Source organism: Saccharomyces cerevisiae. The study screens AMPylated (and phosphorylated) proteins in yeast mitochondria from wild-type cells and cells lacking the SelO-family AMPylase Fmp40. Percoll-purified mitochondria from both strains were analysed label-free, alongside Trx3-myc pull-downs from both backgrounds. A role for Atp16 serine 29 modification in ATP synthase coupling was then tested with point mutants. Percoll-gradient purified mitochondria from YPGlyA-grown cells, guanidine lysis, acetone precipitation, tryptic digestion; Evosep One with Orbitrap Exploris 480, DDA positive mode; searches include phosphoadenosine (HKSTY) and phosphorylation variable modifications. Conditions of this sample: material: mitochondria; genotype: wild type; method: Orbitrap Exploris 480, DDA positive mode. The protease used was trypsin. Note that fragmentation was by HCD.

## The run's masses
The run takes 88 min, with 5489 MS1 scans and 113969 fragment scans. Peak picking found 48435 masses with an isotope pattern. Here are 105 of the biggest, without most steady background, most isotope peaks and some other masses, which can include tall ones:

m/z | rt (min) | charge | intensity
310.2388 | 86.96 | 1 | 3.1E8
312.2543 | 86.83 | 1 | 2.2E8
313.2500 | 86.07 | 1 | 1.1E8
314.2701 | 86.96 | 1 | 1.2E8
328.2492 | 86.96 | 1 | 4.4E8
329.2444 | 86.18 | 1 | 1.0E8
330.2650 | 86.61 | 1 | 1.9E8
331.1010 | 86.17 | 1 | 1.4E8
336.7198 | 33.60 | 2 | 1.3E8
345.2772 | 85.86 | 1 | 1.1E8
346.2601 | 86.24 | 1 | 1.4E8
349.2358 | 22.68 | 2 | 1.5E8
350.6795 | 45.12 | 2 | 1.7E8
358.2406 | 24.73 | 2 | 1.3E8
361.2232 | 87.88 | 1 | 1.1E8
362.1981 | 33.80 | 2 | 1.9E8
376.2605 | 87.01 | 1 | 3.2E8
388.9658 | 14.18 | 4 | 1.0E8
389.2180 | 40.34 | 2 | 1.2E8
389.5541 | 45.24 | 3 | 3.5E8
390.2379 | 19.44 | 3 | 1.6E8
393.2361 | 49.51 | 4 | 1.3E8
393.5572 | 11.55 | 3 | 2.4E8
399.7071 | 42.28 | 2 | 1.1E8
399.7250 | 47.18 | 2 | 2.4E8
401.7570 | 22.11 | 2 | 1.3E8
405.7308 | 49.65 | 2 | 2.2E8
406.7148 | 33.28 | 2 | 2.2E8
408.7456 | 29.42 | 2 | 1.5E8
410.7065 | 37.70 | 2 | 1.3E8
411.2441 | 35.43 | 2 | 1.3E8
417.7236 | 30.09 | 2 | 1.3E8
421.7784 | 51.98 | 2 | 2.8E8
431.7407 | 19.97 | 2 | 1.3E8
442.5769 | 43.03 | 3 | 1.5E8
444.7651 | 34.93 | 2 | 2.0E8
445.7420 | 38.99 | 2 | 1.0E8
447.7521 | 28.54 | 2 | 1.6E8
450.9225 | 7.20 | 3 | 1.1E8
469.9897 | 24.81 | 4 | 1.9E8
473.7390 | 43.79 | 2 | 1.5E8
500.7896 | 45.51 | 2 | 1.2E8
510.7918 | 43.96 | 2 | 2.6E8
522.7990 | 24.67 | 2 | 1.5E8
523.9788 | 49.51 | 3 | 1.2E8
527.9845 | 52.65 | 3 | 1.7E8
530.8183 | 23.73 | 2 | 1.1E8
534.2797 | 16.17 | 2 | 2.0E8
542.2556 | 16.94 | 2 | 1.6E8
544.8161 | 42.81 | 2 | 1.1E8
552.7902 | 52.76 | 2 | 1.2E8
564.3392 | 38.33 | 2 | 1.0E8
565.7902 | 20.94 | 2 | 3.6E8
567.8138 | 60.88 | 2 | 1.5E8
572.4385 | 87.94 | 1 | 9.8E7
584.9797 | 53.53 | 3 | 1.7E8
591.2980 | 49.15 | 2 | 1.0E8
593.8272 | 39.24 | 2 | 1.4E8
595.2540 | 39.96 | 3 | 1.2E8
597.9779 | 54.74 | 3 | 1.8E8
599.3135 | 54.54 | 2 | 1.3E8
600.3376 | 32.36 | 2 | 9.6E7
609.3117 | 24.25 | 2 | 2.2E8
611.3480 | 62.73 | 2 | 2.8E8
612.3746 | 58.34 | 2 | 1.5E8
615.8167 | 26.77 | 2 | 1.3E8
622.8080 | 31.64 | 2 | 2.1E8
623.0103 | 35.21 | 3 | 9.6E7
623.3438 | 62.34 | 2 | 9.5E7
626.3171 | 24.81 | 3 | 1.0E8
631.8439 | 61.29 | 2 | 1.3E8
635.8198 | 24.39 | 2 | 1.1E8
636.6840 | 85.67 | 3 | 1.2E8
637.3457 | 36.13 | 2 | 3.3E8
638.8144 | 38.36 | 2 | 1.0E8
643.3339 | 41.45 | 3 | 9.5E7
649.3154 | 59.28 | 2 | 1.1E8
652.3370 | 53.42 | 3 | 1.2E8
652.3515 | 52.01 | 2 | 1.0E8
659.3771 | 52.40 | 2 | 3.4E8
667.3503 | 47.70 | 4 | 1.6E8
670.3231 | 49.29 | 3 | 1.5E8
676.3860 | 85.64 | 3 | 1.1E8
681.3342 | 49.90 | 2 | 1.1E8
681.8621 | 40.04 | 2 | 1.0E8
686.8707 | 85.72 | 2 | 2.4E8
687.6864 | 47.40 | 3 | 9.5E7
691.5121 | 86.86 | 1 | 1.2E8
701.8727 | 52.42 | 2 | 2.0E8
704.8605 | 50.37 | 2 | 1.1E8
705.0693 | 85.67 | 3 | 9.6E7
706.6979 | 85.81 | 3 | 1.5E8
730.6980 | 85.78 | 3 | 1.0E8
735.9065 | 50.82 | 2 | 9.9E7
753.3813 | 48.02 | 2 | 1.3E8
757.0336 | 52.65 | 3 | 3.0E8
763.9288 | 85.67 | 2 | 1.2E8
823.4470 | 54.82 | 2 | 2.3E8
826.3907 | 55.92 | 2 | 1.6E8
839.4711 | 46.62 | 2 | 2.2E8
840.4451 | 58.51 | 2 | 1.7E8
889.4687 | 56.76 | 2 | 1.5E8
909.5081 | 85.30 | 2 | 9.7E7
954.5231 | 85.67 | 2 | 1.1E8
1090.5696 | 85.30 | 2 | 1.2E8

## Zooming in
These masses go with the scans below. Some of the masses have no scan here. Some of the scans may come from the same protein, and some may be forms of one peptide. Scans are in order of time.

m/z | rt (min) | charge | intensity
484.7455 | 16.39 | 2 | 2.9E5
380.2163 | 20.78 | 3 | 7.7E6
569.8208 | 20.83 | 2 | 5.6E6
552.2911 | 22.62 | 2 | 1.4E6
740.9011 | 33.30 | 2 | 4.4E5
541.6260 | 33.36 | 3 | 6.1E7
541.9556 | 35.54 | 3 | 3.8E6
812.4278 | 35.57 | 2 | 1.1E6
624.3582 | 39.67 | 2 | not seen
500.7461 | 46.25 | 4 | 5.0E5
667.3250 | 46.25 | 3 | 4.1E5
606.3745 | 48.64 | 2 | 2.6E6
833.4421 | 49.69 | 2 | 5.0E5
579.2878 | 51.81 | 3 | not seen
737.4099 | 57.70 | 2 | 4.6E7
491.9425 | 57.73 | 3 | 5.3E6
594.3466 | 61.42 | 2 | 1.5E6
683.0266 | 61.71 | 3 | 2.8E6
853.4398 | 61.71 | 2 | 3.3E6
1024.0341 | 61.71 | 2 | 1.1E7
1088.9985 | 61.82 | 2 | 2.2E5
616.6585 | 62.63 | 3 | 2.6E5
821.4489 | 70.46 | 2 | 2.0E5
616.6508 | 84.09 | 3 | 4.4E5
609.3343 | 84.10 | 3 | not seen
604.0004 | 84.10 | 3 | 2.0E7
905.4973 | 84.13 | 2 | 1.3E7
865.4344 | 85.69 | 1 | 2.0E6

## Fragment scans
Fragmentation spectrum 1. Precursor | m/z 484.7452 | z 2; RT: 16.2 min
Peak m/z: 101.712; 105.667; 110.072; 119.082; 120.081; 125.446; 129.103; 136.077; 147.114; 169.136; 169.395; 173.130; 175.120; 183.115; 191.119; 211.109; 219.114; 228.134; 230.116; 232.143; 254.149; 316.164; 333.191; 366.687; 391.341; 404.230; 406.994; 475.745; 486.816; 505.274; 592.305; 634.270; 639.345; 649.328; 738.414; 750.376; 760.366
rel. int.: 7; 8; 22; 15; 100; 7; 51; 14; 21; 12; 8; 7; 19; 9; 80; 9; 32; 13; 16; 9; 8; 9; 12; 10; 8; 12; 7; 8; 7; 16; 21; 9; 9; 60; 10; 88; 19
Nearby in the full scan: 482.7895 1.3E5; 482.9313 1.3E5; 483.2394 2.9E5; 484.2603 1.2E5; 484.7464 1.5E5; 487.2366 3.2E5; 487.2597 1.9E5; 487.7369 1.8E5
Proposed peptide: AFTGSTATGR (prob. 99%)
Source protein: Potassium-activated aldehyde dehydrogenase, mitochondrial (ALD4, P46367) (or a close relative)
Explained peaks:
y1 175.120
y2 232.143
y3 333.191
y4 404.230
y5 505.274
y6 592.305
y7 649.328
y8 750.376
b2 219.114
y3-17 316.164
y8-18(2+) 366.687
a2 191.119
precursor-18(2+) 475.745
int(ATG) 230.116
imm. F 120.081

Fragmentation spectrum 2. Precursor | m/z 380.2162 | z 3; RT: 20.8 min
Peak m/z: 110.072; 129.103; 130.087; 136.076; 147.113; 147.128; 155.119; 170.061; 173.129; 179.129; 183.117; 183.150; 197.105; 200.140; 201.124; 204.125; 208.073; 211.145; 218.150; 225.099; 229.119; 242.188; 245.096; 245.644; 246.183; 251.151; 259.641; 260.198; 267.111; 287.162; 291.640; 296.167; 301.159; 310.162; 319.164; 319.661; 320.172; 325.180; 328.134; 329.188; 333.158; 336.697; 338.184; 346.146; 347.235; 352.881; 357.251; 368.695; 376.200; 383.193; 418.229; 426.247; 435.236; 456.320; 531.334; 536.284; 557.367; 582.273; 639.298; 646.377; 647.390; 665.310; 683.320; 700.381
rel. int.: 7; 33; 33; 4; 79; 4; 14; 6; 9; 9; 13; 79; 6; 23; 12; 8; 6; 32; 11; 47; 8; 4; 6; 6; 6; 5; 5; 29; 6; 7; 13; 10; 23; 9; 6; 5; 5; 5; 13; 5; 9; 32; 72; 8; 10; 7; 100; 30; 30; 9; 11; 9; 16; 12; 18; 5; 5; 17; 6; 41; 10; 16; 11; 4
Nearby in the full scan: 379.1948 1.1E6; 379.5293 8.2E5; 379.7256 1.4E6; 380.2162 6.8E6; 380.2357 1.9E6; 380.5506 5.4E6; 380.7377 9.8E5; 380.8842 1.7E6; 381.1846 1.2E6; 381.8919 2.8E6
Proposed peptide: SHLPM[Oxidation]TVPIK (prob. 99%)
Source protein: Potassium-activated aldehyde dehydrogenase, mitochondrial (ALD4, P46367)
Explained peaks:
y1 147.113
y2 260.198
y3 357.251
y3(2+) 179.129
y4 456.320
y5 557.367
b2 225.099
b3 338.184
b4 435.236
b5 582.273
b5(2+) 291.640
b6 683.320
y1-18 129.103
y1-17 130.087
y2-18 242.188
b3-18 320.172
b6-18 665.310
b6-18(2+) 333.158
a2 197.105
int(TV-28) 173.129
int(LP-28) 183.150
int(TV) 201.124
int(LP) 211.145
int(PM[Oxidation]) 245.096
int(HL) 251.151
int(PM[Oxidation]T-18) 328.134
int(PM[Oxidation]T) 346.146
imm. H 110.072

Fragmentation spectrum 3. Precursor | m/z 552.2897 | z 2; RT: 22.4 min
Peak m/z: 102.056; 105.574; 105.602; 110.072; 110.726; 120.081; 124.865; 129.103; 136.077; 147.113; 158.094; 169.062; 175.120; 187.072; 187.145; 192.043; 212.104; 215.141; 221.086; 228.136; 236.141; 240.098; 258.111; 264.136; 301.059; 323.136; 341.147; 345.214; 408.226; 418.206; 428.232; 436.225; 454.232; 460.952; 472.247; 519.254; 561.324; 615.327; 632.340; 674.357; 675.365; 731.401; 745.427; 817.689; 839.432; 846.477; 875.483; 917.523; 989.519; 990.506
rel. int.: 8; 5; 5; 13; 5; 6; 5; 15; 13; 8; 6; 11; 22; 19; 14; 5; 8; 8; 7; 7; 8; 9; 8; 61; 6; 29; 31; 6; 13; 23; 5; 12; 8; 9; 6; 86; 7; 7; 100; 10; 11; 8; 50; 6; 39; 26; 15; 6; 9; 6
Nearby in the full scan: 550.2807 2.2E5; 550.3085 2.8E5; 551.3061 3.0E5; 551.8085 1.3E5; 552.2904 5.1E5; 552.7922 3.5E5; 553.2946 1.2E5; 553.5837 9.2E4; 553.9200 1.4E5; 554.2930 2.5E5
Proposed peptide: EGATLITGGER (prob. 99%)
Source protein: Potassium-activated aldehyde dehydrogenase, mitochondrial (ALD4, P46367)
Explained peaks:
y1 175.120
y4 418.206
y5 519.254
y6 632.340
y7 745.427
y8 846.477
y9 917.523
b2 187.072
b3 258.111
b5 472.247
y1-17 158.094
b2-18 169.062
b3-18 240.098
b4-18 341.147
b5-18 454.232
a1 102.056
int(TL-28) 187.145
int(TL) 215.141

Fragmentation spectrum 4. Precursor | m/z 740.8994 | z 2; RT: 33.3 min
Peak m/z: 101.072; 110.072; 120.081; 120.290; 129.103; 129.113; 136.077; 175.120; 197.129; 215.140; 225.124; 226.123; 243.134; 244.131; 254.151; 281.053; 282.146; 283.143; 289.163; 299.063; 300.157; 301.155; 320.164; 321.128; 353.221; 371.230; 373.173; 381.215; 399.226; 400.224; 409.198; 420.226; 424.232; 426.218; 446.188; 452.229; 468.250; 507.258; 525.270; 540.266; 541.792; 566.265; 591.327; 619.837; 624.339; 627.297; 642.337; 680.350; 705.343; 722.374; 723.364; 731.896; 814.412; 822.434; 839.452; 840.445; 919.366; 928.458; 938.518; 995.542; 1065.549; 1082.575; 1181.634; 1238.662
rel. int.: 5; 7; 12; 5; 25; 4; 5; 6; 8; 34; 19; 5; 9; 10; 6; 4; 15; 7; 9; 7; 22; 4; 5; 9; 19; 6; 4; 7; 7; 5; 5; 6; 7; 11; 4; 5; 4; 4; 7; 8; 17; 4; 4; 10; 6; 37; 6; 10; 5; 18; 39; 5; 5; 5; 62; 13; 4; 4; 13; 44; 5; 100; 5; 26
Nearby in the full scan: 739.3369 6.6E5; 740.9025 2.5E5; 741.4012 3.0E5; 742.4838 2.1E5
Proposed peptide: EIGVSGVVLSNHGGR (prob. 99%)
Source protein: L-lactate dehydrogenase (cytochrome) (CYB2, P00175)
Explained peaks:
y1 175.120
y3 289.163
y4 426.218
y5 540.266
y6 627.297
y8 839.452
y8(2+) 420.226
y9 938.518
y10 995.542
y11 1082.575
y11(2+) 541.792
y12 1181.634
y12(2+) 591.327
y13 1238.662
y13(2+) 619.837
b2 243.134
b3 300.157
b4 399.226
y4-17 409.198
y7-18 722.374
y7-17 723.364
y8-17 822.434
y11-17 1065.549
b2-18 225.124
b3-18 282.146
b4-18 381.215
b5-18 468.250
b6-18 525.270
b7-18 624.339
a2 215.140
a4 371.230
precursor-18(2+) 731.896
int(GVS) 244.131
int(GVSG) 301.155
int(LSNH) 452.229
imm. H 110.072
imm. R 129.113

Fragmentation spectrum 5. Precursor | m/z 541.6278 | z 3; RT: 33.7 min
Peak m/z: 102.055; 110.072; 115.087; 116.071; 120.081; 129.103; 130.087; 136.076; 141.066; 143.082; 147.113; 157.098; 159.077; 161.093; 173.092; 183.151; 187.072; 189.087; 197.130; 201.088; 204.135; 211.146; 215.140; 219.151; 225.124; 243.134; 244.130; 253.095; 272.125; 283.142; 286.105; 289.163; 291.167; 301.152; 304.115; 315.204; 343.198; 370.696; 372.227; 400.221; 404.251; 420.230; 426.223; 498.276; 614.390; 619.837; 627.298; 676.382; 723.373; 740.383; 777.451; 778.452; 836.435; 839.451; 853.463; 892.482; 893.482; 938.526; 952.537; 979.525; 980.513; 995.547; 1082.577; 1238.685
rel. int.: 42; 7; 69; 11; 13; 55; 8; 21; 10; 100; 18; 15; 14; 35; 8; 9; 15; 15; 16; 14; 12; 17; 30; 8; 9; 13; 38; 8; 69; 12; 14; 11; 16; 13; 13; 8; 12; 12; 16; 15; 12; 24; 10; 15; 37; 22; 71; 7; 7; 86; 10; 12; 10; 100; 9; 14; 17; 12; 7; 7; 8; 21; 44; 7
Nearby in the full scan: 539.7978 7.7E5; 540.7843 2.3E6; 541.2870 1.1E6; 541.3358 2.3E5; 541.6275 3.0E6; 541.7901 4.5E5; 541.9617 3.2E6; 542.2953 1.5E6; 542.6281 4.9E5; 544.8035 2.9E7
Relative to scan 4, this peptide measures about 142.08 Da heavier. Shared peaks include that scan's y4, y6, y8, y8(2+), y9, y10, y11 and y13(2+).
Proposed peptide: AAEIGVSGVVLSNHGGR (prob. 99%)
Source protein: L-lactate dehydrogenase (cytochrome) (CYB2, P00175)
Explained peaks:
y3 289.163
y4 426.223
y6 627.298
y7 740.383
y7(2+) 370.696
y8 839.451
y8(2+) 420.230
y9 938.526
y10 995.547
y10(2+) 498.276
y11 1082.577
y13(2+) 619.837
y14(2+) 676.382
b2 143.082
b3 272.125
a2 115.087
a3 244.130
int(GV-28) 129.103
int(GV) 157.098
int(AE-28) 173.092
int(AE) 201.088
int(EI-28) 215.140
int(EI-18) 225.124
int(EI) 243.134
int(GVSG) 301.152
int(VSGV) 343.198
imm. E 102.055
imm. H 110.072
Likely also present: TSDYPLIGSK/2 at m/z 540.78, with y1 147.113, b2 189.087, y3 291.167, b3 304.115, y4 404.251, y6 614.390, y7 777.451, y8 892.482

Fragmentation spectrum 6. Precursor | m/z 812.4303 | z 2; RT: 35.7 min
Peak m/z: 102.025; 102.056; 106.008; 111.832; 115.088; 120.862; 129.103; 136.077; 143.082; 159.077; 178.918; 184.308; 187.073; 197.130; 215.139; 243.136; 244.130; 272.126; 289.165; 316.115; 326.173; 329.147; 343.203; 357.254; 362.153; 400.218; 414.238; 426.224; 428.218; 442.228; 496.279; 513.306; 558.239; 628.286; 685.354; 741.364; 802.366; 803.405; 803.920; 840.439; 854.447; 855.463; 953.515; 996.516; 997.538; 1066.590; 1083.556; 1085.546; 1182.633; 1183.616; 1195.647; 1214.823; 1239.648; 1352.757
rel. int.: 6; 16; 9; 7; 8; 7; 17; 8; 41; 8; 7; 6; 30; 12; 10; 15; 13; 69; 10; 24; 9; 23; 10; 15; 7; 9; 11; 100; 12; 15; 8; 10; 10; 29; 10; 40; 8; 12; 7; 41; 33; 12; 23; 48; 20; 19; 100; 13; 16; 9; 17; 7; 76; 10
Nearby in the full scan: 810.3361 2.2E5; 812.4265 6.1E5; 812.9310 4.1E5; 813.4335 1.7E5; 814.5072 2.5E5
Against scan 5, this peptide measures about 0.98 Da heavier. The peaks in common include that scan's b2, b3, y3 and y4. Moved by the same mass: that scan's y6 to 628.286, y7 to 741.364, y8 to 840.439, y10 to 996.516, y11 to 1083.556.
Proposed peptide: AAEIGVSGVVLSN[Deamidated]HGGR (prob. 98%)
Source protein: L-lactate dehydrogenase (cytochrome) (CYB2, P00175)
Explained peaks:
y3 289.165
y4 426.224
y6 628.286
y7 741.364
y8 840.439
y10 996.516
y11 1083.556
y12 1182.633
y13 1239.648
y14 1352.757
b2 143.082
b3 272.126
b5 442.228
b8 685.354
a2 115.088
a3 244.130
a5 414.238
precursor-17(2+) 803.920
int(EI-28) 215.139
int(EI) 243.136
imm. E 102.056

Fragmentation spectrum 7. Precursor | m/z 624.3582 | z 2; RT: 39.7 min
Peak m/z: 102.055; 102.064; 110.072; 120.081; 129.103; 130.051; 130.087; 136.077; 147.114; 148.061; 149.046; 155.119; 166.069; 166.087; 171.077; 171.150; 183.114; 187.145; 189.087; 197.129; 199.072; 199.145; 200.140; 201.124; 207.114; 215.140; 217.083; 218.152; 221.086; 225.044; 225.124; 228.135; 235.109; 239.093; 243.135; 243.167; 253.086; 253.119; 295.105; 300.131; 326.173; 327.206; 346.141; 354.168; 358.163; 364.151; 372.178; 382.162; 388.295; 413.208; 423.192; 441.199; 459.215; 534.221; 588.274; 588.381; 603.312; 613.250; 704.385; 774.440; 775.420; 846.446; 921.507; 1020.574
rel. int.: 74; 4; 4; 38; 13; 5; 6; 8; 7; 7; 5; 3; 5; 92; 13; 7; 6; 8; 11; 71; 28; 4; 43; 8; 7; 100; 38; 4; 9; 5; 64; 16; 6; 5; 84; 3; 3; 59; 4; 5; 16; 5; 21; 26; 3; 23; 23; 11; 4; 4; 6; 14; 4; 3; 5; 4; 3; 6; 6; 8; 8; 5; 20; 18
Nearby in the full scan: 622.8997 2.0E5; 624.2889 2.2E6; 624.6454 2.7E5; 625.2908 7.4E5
Proposed peptide: NIVFADAELKK (prob. 75%)
Source protein: Potassium-activated aldehyde dehydrogenase, mitochondrial (ALD4, P46367), if the peptide is right
Explained peaks:
y1 147.114
y3 388.295
y5 588.381
y7 774.440
y8 921.507
y9 1020.574
b2 228.135
b3 327.206
y1-18 129.103
y1-17 130.087
a2 200.140
imm. E 102.055
imm. F 120.081

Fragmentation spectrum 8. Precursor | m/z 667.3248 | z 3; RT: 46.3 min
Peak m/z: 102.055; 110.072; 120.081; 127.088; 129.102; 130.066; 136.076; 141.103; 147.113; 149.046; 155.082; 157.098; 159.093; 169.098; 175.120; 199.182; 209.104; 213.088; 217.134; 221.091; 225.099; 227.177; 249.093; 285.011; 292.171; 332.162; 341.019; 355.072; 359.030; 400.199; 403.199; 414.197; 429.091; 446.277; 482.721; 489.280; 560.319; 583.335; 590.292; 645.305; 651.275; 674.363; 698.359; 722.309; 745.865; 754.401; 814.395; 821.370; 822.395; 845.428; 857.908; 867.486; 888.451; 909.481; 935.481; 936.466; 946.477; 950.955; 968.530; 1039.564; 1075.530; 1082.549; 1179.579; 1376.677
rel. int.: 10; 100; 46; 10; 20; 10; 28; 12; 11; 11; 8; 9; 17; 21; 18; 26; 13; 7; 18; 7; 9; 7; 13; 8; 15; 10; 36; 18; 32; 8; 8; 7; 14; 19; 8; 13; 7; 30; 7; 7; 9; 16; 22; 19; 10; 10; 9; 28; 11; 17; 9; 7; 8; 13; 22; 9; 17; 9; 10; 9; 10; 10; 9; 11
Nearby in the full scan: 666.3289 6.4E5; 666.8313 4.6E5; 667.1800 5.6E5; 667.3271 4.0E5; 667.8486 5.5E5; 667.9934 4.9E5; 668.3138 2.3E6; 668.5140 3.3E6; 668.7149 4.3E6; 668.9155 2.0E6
Proposed peptide: NDFHHAVPFGGFNASGLGR (prob. 99%)
Source protein: Potassium-activated aldehyde dehydrogenase, mitochondrial (ALD4, P46367)
Explained peaks:
y1 175.120
y5 489.280
y6 560.319
y7 674.363
y10 935.481
y11 1082.549
y12 1179.579
y12(2+) 590.292
b5 651.275
b6 722.309
b7 821.370
b4-17(2+) 249.093
imm. H 110.072
imm. F 120.081

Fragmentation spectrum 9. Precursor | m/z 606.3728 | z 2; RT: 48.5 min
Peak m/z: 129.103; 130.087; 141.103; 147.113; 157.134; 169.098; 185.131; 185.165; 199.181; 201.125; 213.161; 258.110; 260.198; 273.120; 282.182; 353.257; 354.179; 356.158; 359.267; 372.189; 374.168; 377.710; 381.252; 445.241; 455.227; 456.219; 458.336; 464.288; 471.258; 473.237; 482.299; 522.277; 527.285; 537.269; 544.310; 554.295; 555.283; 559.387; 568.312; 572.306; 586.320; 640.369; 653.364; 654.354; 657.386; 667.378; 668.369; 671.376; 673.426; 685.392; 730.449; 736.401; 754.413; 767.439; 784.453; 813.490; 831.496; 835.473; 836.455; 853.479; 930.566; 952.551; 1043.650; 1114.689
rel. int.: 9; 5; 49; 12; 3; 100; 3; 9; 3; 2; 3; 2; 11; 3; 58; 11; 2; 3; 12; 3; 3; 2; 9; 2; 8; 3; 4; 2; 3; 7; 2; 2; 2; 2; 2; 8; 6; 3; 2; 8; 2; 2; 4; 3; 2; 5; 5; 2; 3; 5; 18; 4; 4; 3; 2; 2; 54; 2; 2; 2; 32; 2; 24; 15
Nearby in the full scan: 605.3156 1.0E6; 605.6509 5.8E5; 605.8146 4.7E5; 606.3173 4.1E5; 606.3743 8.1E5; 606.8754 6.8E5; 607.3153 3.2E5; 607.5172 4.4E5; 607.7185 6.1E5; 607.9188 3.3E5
Proposed peptide: PALVTGNTVVLK (prob. 99%)
Source protein: Potassium-activated aldehyde dehydrogenase, mitochondrial (ALD4, P46367)
Explained peaks:
y1 147.113
y2 260.198
y3 359.267
y4 458.336
y5 559.387
y6 673.426
y7 730.449
y8 831.496
y9 930.566
y10 1043.650
y11 1114.689
b2 169.098
b3 282.182
b4 381.252
b5 482.299
b7 653.364
b8 754.413
b9 853.479
b10 952.551
y1-18 129.103
y1-17 130.087
y8-18 813.490
b5-18 464.288
b8-18 736.401
b9-18 835.473
b9-17 836.455
a2 141.103
a4 353.257
int(AL-28) 157.134
int(AL) 185.131
int(LV-28) 185.165
int(VT) 201.125
int(LV) 213.161
int(TGN) 273.120
int(VTGN) 372.189
int(TGNT) 374.168

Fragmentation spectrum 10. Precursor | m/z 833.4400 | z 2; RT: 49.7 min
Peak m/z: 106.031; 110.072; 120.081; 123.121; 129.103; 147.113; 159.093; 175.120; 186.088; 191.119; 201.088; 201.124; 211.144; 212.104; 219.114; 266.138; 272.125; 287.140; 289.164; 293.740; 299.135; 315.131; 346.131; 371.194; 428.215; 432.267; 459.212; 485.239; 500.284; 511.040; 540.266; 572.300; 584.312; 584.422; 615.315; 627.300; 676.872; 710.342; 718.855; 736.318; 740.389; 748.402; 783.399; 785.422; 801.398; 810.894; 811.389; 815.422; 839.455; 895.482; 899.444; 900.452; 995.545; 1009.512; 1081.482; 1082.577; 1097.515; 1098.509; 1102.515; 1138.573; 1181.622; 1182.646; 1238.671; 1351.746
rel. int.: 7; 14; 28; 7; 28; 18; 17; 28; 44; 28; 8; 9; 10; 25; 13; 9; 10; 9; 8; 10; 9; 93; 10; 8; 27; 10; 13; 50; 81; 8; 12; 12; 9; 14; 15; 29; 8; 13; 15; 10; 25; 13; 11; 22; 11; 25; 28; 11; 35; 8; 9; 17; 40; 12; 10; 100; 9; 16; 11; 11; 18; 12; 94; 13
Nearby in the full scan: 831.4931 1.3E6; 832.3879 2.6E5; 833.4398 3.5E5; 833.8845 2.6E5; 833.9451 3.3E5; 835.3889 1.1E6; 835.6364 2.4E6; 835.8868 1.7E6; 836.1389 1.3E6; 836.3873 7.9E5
Compared with scan 5, the neutral mass is about 43.00 Da heavier. The peaks in common include scan 5's y3, y6, y7, y8, y10 and y11. Shifted by that mass: that scan's b2 to 186.088, b3 to 315.131.
Proposed peptide: [Carbamyl]-AAEIGVSGVVLSNHGGR (prob. 90%)
Source protein: L-lactate dehydrogenase (cytochrome) (CYB2, P00175)
Explained peaks:
y1 175.120
y3 289.164
y5 540.266
y6 627.300
y7 740.389
y8 839.455
y10 995.545
y11 1082.577
y13 1238.671
y14 1351.746
b2 186.088
b3 315.131
b4 428.215
b5 485.239
b6 584.312
b8-18 710.342
a3 287.140
int(AE) 201.088
int(LS) 201.124
int(AEIG) 371.194
imm. H 110.072

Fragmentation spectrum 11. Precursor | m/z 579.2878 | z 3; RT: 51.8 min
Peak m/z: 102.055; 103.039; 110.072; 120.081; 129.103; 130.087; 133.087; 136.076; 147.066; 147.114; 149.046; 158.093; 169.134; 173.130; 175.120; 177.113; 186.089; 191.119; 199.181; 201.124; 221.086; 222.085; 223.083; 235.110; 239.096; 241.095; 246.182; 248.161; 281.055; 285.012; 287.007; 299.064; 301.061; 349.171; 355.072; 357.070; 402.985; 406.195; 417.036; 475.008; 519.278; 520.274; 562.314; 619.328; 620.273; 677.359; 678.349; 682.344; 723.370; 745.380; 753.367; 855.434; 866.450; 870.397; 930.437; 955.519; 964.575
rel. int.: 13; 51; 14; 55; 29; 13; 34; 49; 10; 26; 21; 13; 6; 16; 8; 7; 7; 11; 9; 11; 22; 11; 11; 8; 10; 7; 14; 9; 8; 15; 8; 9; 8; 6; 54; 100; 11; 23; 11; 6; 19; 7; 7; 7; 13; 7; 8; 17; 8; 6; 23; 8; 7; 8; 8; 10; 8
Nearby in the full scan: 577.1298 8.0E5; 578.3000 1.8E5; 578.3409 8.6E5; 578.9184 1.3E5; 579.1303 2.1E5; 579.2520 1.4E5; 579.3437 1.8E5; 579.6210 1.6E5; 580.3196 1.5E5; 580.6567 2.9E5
Proposed peptide: unknown

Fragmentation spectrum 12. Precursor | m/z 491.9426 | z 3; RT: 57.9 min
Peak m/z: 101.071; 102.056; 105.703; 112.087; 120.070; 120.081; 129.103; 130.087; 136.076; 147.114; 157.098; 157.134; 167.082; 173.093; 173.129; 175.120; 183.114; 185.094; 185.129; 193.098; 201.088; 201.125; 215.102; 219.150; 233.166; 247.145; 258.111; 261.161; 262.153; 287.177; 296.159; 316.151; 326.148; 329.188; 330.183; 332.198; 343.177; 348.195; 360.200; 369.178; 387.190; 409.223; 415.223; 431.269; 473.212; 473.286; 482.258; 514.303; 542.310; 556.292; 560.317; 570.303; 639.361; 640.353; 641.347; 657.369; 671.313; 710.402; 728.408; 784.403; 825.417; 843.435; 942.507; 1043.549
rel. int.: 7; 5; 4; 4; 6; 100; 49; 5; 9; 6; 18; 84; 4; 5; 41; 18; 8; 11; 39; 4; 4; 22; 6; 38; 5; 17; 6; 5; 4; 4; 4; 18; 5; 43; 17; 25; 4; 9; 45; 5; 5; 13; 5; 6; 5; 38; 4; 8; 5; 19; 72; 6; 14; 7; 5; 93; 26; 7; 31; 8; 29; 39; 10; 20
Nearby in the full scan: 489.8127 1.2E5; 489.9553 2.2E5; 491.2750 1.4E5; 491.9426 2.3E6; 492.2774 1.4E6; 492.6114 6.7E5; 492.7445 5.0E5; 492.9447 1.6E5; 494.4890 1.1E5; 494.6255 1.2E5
Proposed peptide: ALFVTVDAPSLGQR (prob. 99%)
Source protein: L-lactate dehydrogenase (cytochrome) (CYB2, P00175)
Explained peaks:
y1 175.120
y3 360.200
y4 473.286
y5 560.317
y6 657.369
y6(2+) 329.188
y7 728.408
y8 843.435
y9 942.507
y10 1043.549
b2 185.129
b3 332.198
b4 431.269
y3-17 343.177
y5-18 542.310
y6-18 639.361
y7-18 710.402
y8-18 825.417
b5-18 514.303
a2 157.134
int(PS-28) 157.098
int(PS-18) 167.082
int(VT-28) 173.129
int(VT-18) 183.114
int(PS) 185.094
int(VT) 201.125
int(VD) 215.102
int(FV-28) 219.150
int(LF-28) 233.166
int(FV) 247.145
int(LF) 261.161
int(TVD) 316.151
int(FVT-18) 330.183
int(FVT) 348.195
int(TVDA) 387.190
int(VTVD) 415.223
imm. Q 101.071
imm. R-17 112.087
imm. F 120.081

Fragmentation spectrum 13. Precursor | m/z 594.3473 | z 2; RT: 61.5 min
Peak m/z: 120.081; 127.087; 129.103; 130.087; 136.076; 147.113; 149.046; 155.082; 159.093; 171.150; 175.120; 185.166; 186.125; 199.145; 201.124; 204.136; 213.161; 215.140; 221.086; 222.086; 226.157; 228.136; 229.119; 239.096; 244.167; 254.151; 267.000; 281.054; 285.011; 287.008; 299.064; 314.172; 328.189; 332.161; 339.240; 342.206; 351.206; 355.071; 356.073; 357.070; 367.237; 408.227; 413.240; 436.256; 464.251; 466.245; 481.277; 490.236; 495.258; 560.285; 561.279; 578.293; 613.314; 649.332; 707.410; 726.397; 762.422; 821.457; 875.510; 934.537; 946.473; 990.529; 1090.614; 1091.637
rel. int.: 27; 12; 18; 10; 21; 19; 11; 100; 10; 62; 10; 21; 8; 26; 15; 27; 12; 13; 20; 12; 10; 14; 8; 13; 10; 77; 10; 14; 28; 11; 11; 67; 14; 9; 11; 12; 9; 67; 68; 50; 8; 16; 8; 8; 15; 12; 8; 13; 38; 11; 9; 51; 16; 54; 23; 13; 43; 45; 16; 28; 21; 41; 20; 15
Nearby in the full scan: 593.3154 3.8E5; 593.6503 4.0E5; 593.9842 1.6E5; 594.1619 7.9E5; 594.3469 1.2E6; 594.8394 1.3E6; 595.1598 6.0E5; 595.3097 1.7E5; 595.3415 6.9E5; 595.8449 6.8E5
Proposed peptide: PGVINIVSGFGK (prob. 99%)
Source protein: Potassium-activated aldehyde dehydrogenase, mitochondrial (ALD4, P46367)
Explained peaks:
y1 147.113
y2 204.136
y3 351.206
y4 408.227
y5 495.258
y7 707.410
y8 821.457
y9 934.537
y11 1090.614
b2 155.082
b3 254.151
b4 367.237
b5 481.277
y1-18 129.103
y1-17 130.087
y2-18 186.125
b5-17 464.251
a2 127.087
a3 226.157
a4 339.240
imm. F 120.081

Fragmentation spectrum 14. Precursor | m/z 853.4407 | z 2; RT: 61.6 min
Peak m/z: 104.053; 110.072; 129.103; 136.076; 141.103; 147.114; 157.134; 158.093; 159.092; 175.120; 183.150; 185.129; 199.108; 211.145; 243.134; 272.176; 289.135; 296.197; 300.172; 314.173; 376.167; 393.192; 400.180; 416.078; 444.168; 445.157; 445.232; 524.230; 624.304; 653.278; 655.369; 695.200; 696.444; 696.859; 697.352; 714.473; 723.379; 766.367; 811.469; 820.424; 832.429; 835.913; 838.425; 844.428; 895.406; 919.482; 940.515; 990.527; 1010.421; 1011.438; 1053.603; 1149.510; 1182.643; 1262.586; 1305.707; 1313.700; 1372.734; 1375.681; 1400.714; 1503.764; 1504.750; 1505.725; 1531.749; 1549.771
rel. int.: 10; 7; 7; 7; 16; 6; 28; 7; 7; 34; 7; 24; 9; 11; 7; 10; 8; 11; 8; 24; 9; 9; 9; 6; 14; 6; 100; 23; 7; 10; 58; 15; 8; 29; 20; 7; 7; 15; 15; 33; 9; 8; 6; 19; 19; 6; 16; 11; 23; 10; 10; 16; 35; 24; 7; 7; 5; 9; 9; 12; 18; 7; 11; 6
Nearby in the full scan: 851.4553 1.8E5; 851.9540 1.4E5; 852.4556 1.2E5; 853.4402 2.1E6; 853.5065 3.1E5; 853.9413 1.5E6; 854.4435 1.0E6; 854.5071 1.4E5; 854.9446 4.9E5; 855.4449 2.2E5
Proposed peptide: AIEILRDEIEMSMR (prob. 99%)
Source protein: L-lactate dehydrogenase (cytochrome) (CYB2, P00175)
Explained peaks:
y1 175.120
y3 393.192
y4 524.230
y5 653.278
y6 766.367
y7 895.406
y8 1010.421
y11(2+) 696.859
b2 185.129
b3 314.173
b6 696.444
b7 811.469
b8 940.515
b9 1053.603
b10 1182.643
b11 1313.700
b12 1400.714
b13 1531.749
y1-17 158.093
y2-17 289.135
y3-17 376.167
y9-17 1149.510
y10-17 1262.586
y11-17 1375.681
a2 157.134
a13 1503.764
precursor-18(2+) 844.428
int(IE) 243.134
imm. M 104.053

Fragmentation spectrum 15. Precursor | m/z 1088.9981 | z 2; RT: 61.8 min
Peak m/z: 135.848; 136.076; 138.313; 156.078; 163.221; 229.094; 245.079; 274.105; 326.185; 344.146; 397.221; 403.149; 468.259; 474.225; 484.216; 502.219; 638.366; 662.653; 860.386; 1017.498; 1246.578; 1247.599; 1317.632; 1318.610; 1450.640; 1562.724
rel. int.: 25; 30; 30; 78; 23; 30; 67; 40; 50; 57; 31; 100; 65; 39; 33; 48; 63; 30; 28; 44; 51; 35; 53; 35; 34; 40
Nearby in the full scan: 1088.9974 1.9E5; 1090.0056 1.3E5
Proposed peptide: SADEVINMANDSEYGLAAGIH (prob. 99%)
Source protein: Potassium-activated aldehyde dehydrogenase, mitochondrial (ALD4, P46367)
Explained peaks:
y1 156.078
y3 326.185
y4 397.221
y5 468.259
y7 638.366
y10 1017.498
y12 1246.578
b3 274.105
b4 403.149
b5 502.219
b8 860.386
a5 474.225
int(DE) 245.079
int(DEV) 344.146
imm. Y 136.076

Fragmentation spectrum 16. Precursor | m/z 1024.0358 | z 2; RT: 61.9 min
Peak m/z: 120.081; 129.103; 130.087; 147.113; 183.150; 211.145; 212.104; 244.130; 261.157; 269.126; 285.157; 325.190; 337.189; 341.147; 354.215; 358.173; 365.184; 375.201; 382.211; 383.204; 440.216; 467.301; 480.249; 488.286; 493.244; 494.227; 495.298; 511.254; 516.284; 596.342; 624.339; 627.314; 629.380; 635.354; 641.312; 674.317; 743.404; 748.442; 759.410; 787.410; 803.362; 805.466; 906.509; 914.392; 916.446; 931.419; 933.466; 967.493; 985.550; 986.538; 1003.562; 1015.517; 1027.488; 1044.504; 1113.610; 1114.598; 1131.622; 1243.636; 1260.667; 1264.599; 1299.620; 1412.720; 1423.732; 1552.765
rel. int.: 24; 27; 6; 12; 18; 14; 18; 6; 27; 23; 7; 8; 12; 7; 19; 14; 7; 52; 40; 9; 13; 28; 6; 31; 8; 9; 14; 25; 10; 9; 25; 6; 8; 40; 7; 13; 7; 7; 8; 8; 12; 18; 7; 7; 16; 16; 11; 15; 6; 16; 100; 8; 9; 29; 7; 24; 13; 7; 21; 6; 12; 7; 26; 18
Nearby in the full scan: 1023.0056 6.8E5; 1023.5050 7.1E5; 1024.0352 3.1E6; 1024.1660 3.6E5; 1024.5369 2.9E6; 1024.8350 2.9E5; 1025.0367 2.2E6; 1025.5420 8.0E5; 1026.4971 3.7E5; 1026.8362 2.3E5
Proposed peptide: LPNGLEYEQPTGLFINNK (prob. 99%)
Source protein: Potassium-activated aldehyde dehydrogenase, mitochondrial (ALD4, P46367)
Explained peaks:
y1 147.113
y2 261.157
y3 375.201
y4 488.286
y5 635.354
y6 748.442
y7 805.466
y8 906.509
y9 1003.562
y10 1131.622
y11 1260.667
y12 1423.732
y13 1552.765
y17(2+) 967.493
b2 211.145
b3 325.190
b4 382.211
b5 495.298
b6 624.339
b7 787.410
b8 916.446
b9 1044.504
b12 1299.620
b13 1412.720
y1-18 129.103
y1-17 130.087
y2-17 244.130
y3-17 358.173
y9-18 985.550
y9-17 986.538
y10-18 1113.610
y10-17 1114.598
y11-17 1243.636
b4-17 365.184
b9-17 1027.488
a2 183.150
a4 354.215
a5 467.301
a6 596.342
a7 759.410
precursor-17(2+) 1015.517
int(PN) 212.104
int(PNG) 269.126
int(NGL) 285.157
int(PNGLE) 511.254
int(PTGLF) 516.284
int(PNGLEY) 674.317
imm. F 120.081

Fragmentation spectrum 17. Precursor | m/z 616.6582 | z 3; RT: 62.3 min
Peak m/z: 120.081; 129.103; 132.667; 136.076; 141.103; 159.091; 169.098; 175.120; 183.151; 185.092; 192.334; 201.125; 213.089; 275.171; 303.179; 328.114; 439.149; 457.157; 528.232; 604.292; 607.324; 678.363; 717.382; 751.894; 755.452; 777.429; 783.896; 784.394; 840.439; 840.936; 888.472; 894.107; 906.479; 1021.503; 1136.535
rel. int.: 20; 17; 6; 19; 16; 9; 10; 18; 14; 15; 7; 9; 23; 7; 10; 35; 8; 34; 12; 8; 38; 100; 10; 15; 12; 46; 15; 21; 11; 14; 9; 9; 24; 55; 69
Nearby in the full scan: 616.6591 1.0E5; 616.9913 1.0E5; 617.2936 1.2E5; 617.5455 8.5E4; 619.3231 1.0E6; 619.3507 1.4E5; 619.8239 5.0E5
Proposed peptide: APIEVLAETM[Oxidation]PILEQR with a sodium ion in place of a proton (+21.982 Da); the site is not settled (prob. 40%)
Source protein: L-lactate dehydrogenase (cytochrome) (CYB2, P00175), if the peptide is right
Explained peaks:
y1 175.120
y2 303.179
y6 777.429
y13(2+) 783.896
y14(2+) 840.439
b2 169.098
y9-18 1136.535
y10-18(2+) 604.292
y13-64(2+) 751.894
a2 141.103
y13(2+) 13C 784.394
y14(2+) 13C 840.936

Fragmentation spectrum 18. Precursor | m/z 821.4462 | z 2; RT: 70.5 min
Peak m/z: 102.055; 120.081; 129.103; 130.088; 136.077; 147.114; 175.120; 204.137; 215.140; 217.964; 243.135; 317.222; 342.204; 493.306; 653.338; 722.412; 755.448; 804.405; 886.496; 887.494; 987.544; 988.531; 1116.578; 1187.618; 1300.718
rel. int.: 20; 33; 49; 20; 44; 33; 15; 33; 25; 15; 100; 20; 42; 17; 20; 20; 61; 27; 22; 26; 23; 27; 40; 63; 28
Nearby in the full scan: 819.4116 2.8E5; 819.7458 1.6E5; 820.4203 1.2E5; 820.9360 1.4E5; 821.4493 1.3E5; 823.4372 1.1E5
Proposed peptide: IEVLAETMPILEQR (prob. 90%)
Source protein: L-lactate dehydrogenase (cytochrome) (CYB2, P00175)
Explained peaks:
y1 175.120
y6 755.448
y7 886.496
y8 987.544
y9 1116.578
y10 1187.618
y11 1300.718
b2 243.135
b3 342.204
a2 215.140
imm. E 102.055

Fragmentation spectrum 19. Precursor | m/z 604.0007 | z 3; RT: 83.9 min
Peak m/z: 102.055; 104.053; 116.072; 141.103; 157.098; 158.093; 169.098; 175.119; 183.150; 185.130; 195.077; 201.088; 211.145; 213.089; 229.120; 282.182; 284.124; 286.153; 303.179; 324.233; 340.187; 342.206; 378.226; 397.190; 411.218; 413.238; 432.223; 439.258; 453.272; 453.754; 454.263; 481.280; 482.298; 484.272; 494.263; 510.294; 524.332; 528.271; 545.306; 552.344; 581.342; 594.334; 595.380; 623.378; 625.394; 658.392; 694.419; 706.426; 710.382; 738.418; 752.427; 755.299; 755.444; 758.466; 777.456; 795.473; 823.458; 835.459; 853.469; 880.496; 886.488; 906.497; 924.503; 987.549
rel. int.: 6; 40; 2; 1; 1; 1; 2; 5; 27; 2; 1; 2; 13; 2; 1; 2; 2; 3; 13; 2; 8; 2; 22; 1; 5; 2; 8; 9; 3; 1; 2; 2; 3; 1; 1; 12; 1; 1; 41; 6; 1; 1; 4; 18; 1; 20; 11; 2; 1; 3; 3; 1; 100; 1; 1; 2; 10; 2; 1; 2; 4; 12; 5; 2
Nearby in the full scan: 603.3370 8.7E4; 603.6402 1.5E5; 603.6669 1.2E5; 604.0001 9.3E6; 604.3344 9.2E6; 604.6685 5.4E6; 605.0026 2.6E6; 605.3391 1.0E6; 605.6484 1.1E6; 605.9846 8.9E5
Against scan 18, the neutral mass is about 168.10 Da heavier. Recurring here: that scan's y1, y6 and y7. Moved by the same mass: that scan's b3 to 510.294 (b5 here).
Proposed peptide: APIEVLAETMPILEQR (prob. 99%)
Source protein: L-lactate dehydrogenase (cytochrome) (CYB2, P00175)
Explained peaks:
y1 175.119
y2 303.179
y3 432.223
y4 545.306
y5 658.392
y6 755.444
y6(2+) 378.226
y7 886.488
b2 169.098
b3 282.182
b5 510.294
b6 623.378
b7 694.419
b8 823.458
b9 924.503
y1-17 158.093
y2-17 286.153
y6-17 738.418
b9-18 906.497
a2 141.103
a5 482.298
a6 595.380
int(PI-28) 183.150
int(LA) 185.130
int(AE) 201.088
int(PI) 211.145
int(EV) 229.120
int(PIE) 340.187
int(IEV) 342.206
int(EVLA) 413.238
int(PIEV) 439.258
int(PILE) 453.272
int(PIEVL) 552.344
imm. E 102.055
imm. M 104.053

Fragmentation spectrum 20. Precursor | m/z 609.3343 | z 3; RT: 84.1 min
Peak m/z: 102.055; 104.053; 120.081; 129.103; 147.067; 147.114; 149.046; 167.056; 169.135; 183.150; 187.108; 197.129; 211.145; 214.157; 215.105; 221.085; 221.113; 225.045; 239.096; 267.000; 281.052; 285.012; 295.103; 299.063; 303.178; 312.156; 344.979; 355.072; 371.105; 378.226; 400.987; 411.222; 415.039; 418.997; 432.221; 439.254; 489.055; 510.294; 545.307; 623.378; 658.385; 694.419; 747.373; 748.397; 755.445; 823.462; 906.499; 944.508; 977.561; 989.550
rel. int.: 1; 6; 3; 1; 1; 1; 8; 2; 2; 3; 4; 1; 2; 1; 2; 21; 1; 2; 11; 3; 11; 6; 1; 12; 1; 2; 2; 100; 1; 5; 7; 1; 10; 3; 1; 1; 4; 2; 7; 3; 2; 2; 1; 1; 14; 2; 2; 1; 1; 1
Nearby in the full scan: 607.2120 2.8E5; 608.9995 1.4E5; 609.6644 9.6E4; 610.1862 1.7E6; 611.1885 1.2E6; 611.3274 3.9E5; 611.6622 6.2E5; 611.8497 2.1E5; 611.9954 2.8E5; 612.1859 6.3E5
Against scan 19, this peptide measures about 16.00 Da heavier. Shared peaks include that scan's b7, b8, y2, y3, y4, y5, y6 and y6(2+).
Proposed peptide: APIEVLAETM[Oxidation]PILEQR (prob. 99%)
Source protein: L-lactate dehydrogenase (cytochrome) (CYB2, P00175)
Explained peaks:
y2 303.178
y3 432.221
y4 545.307
y5 658.385
y6 755.445
y6(2+) 378.226
b4 411.222
b5 510.294
b6 623.378
b7 694.419
b8 823.462
b9-18 906.499
imm. E 102.055
imm. M 104.053

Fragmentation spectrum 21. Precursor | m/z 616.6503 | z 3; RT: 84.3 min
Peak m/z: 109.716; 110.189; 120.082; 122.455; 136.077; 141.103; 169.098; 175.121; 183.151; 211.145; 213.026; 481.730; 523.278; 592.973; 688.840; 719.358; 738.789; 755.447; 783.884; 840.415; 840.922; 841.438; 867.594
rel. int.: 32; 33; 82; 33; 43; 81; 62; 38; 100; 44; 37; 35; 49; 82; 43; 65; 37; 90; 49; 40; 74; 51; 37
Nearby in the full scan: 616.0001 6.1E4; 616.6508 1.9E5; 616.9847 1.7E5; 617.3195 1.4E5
Proposed peptide: APIEVLAETMPILEQR + a calcium ion in place of two protons (+37.947 Da) (site open) (prob. 40%)
Source protein: L-lactate dehydrogenase (cytochrome) (CYB2, P00175), if the peptide is right
Explained peaks:
y1 175.121
y6 755.447
y12(2+) 719.358
y13(2+) 783.884
y14(2+) 840.415
y15(3+) 592.973
b2 169.098
a2 141.103
y14(2+) 13C 840.922

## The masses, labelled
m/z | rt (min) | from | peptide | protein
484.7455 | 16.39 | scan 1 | AFTGSTATGR | ALD4 (or a close relative)
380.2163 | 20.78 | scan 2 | SHLPM[Oxidation]TVPIK | ALD4
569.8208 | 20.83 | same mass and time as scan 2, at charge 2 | SHLPM[Oxidation]TVPIK | ALD4
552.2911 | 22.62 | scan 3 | EGATLITGGER | ALD4
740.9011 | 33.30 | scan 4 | EIGVSGVVLSNHGGR | CYB2
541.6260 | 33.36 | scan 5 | AAEIGVSGVVLSNHGGR | CYB2
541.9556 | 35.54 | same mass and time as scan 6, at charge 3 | AAEIGVSGVVLSN[Deamidated]HGGR | CYB2
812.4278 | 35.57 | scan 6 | AAEIGVSGVVLSN[Deamidated]HGGR | CYB2
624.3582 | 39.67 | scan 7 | NIVFADAELKK (uncertain) | ALD4, if the peptide is right
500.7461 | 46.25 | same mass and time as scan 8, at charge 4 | NDFHHAVPFGGFNASGLGR | ALD4
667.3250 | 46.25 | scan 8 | NDFHHAVPFGGFNASGLGR | ALD4
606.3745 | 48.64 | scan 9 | PALVTGNTVVLK | ALD4
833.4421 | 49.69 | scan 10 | [Carbamyl]-AAEIGVSGVVLSNHGGR | CYB2
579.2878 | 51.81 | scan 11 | unknown | -
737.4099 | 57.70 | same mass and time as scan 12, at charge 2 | ALFVTVDAPSLGQR | CYB2
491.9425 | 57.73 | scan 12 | ALFVTVDAPSLGQR | CYB2
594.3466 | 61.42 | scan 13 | PGVINIVSGFGK | ALD4
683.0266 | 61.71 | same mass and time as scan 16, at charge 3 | LPNGLEYEQPTGLFINNK | ALD4
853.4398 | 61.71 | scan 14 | AIEILRDEIEMSMR | CYB2
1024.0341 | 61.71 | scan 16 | LPNGLEYEQPTGLFINNK | ALD4
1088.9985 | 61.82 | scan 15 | SADEVINMANDSEYGLAAGIH | ALD4
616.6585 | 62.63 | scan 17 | APIEVLAETM[Oxidation]PILEQR with a sodium ion in place of a proton (+21.982 Da); the site is not settled (only a guess) | CYB2, if the peptide is right
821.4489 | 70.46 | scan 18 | IEVLAETMPILEQR | CYB2
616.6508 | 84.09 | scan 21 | APIEVLAETMPILEQR + a calcium ion in place of two protons (+37.947 Da) (site open) (only a guess) | CYB2, if the peptide is right
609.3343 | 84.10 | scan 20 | APIEVLAETM[Oxidation]PILEQR | CYB2
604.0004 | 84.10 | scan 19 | APIEVLAETMPILEQR | CYB2
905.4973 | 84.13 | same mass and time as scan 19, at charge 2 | APIEVLAETMPILEQR | CYB2
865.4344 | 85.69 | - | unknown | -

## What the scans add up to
- Scans 1, 2, 3, 8, 9, 13, 15 and 16: 8 peptides of Potassium-activated aldehyde dehydrogenase, mitochondrial (ALD4, P46367). These scans cover residues 25-52, 204-215, 238-249, 265-274, 385-395, 434-454 and 479-497 of its 519 residues. 1 of the peptides could also come from a close relative. Scan 7 may belong here too.
- Scans 4, 5, 6, 10, 12, 14, 18, 19 and 20: 6 peptides of L-lactate dehydrogenase (cytochrome) (CYB2, P00175). These scans cover residues 356-369, 440-456, 463-478 and 530-543 of its 591 residues. Scans 17 and 21 may belong here too.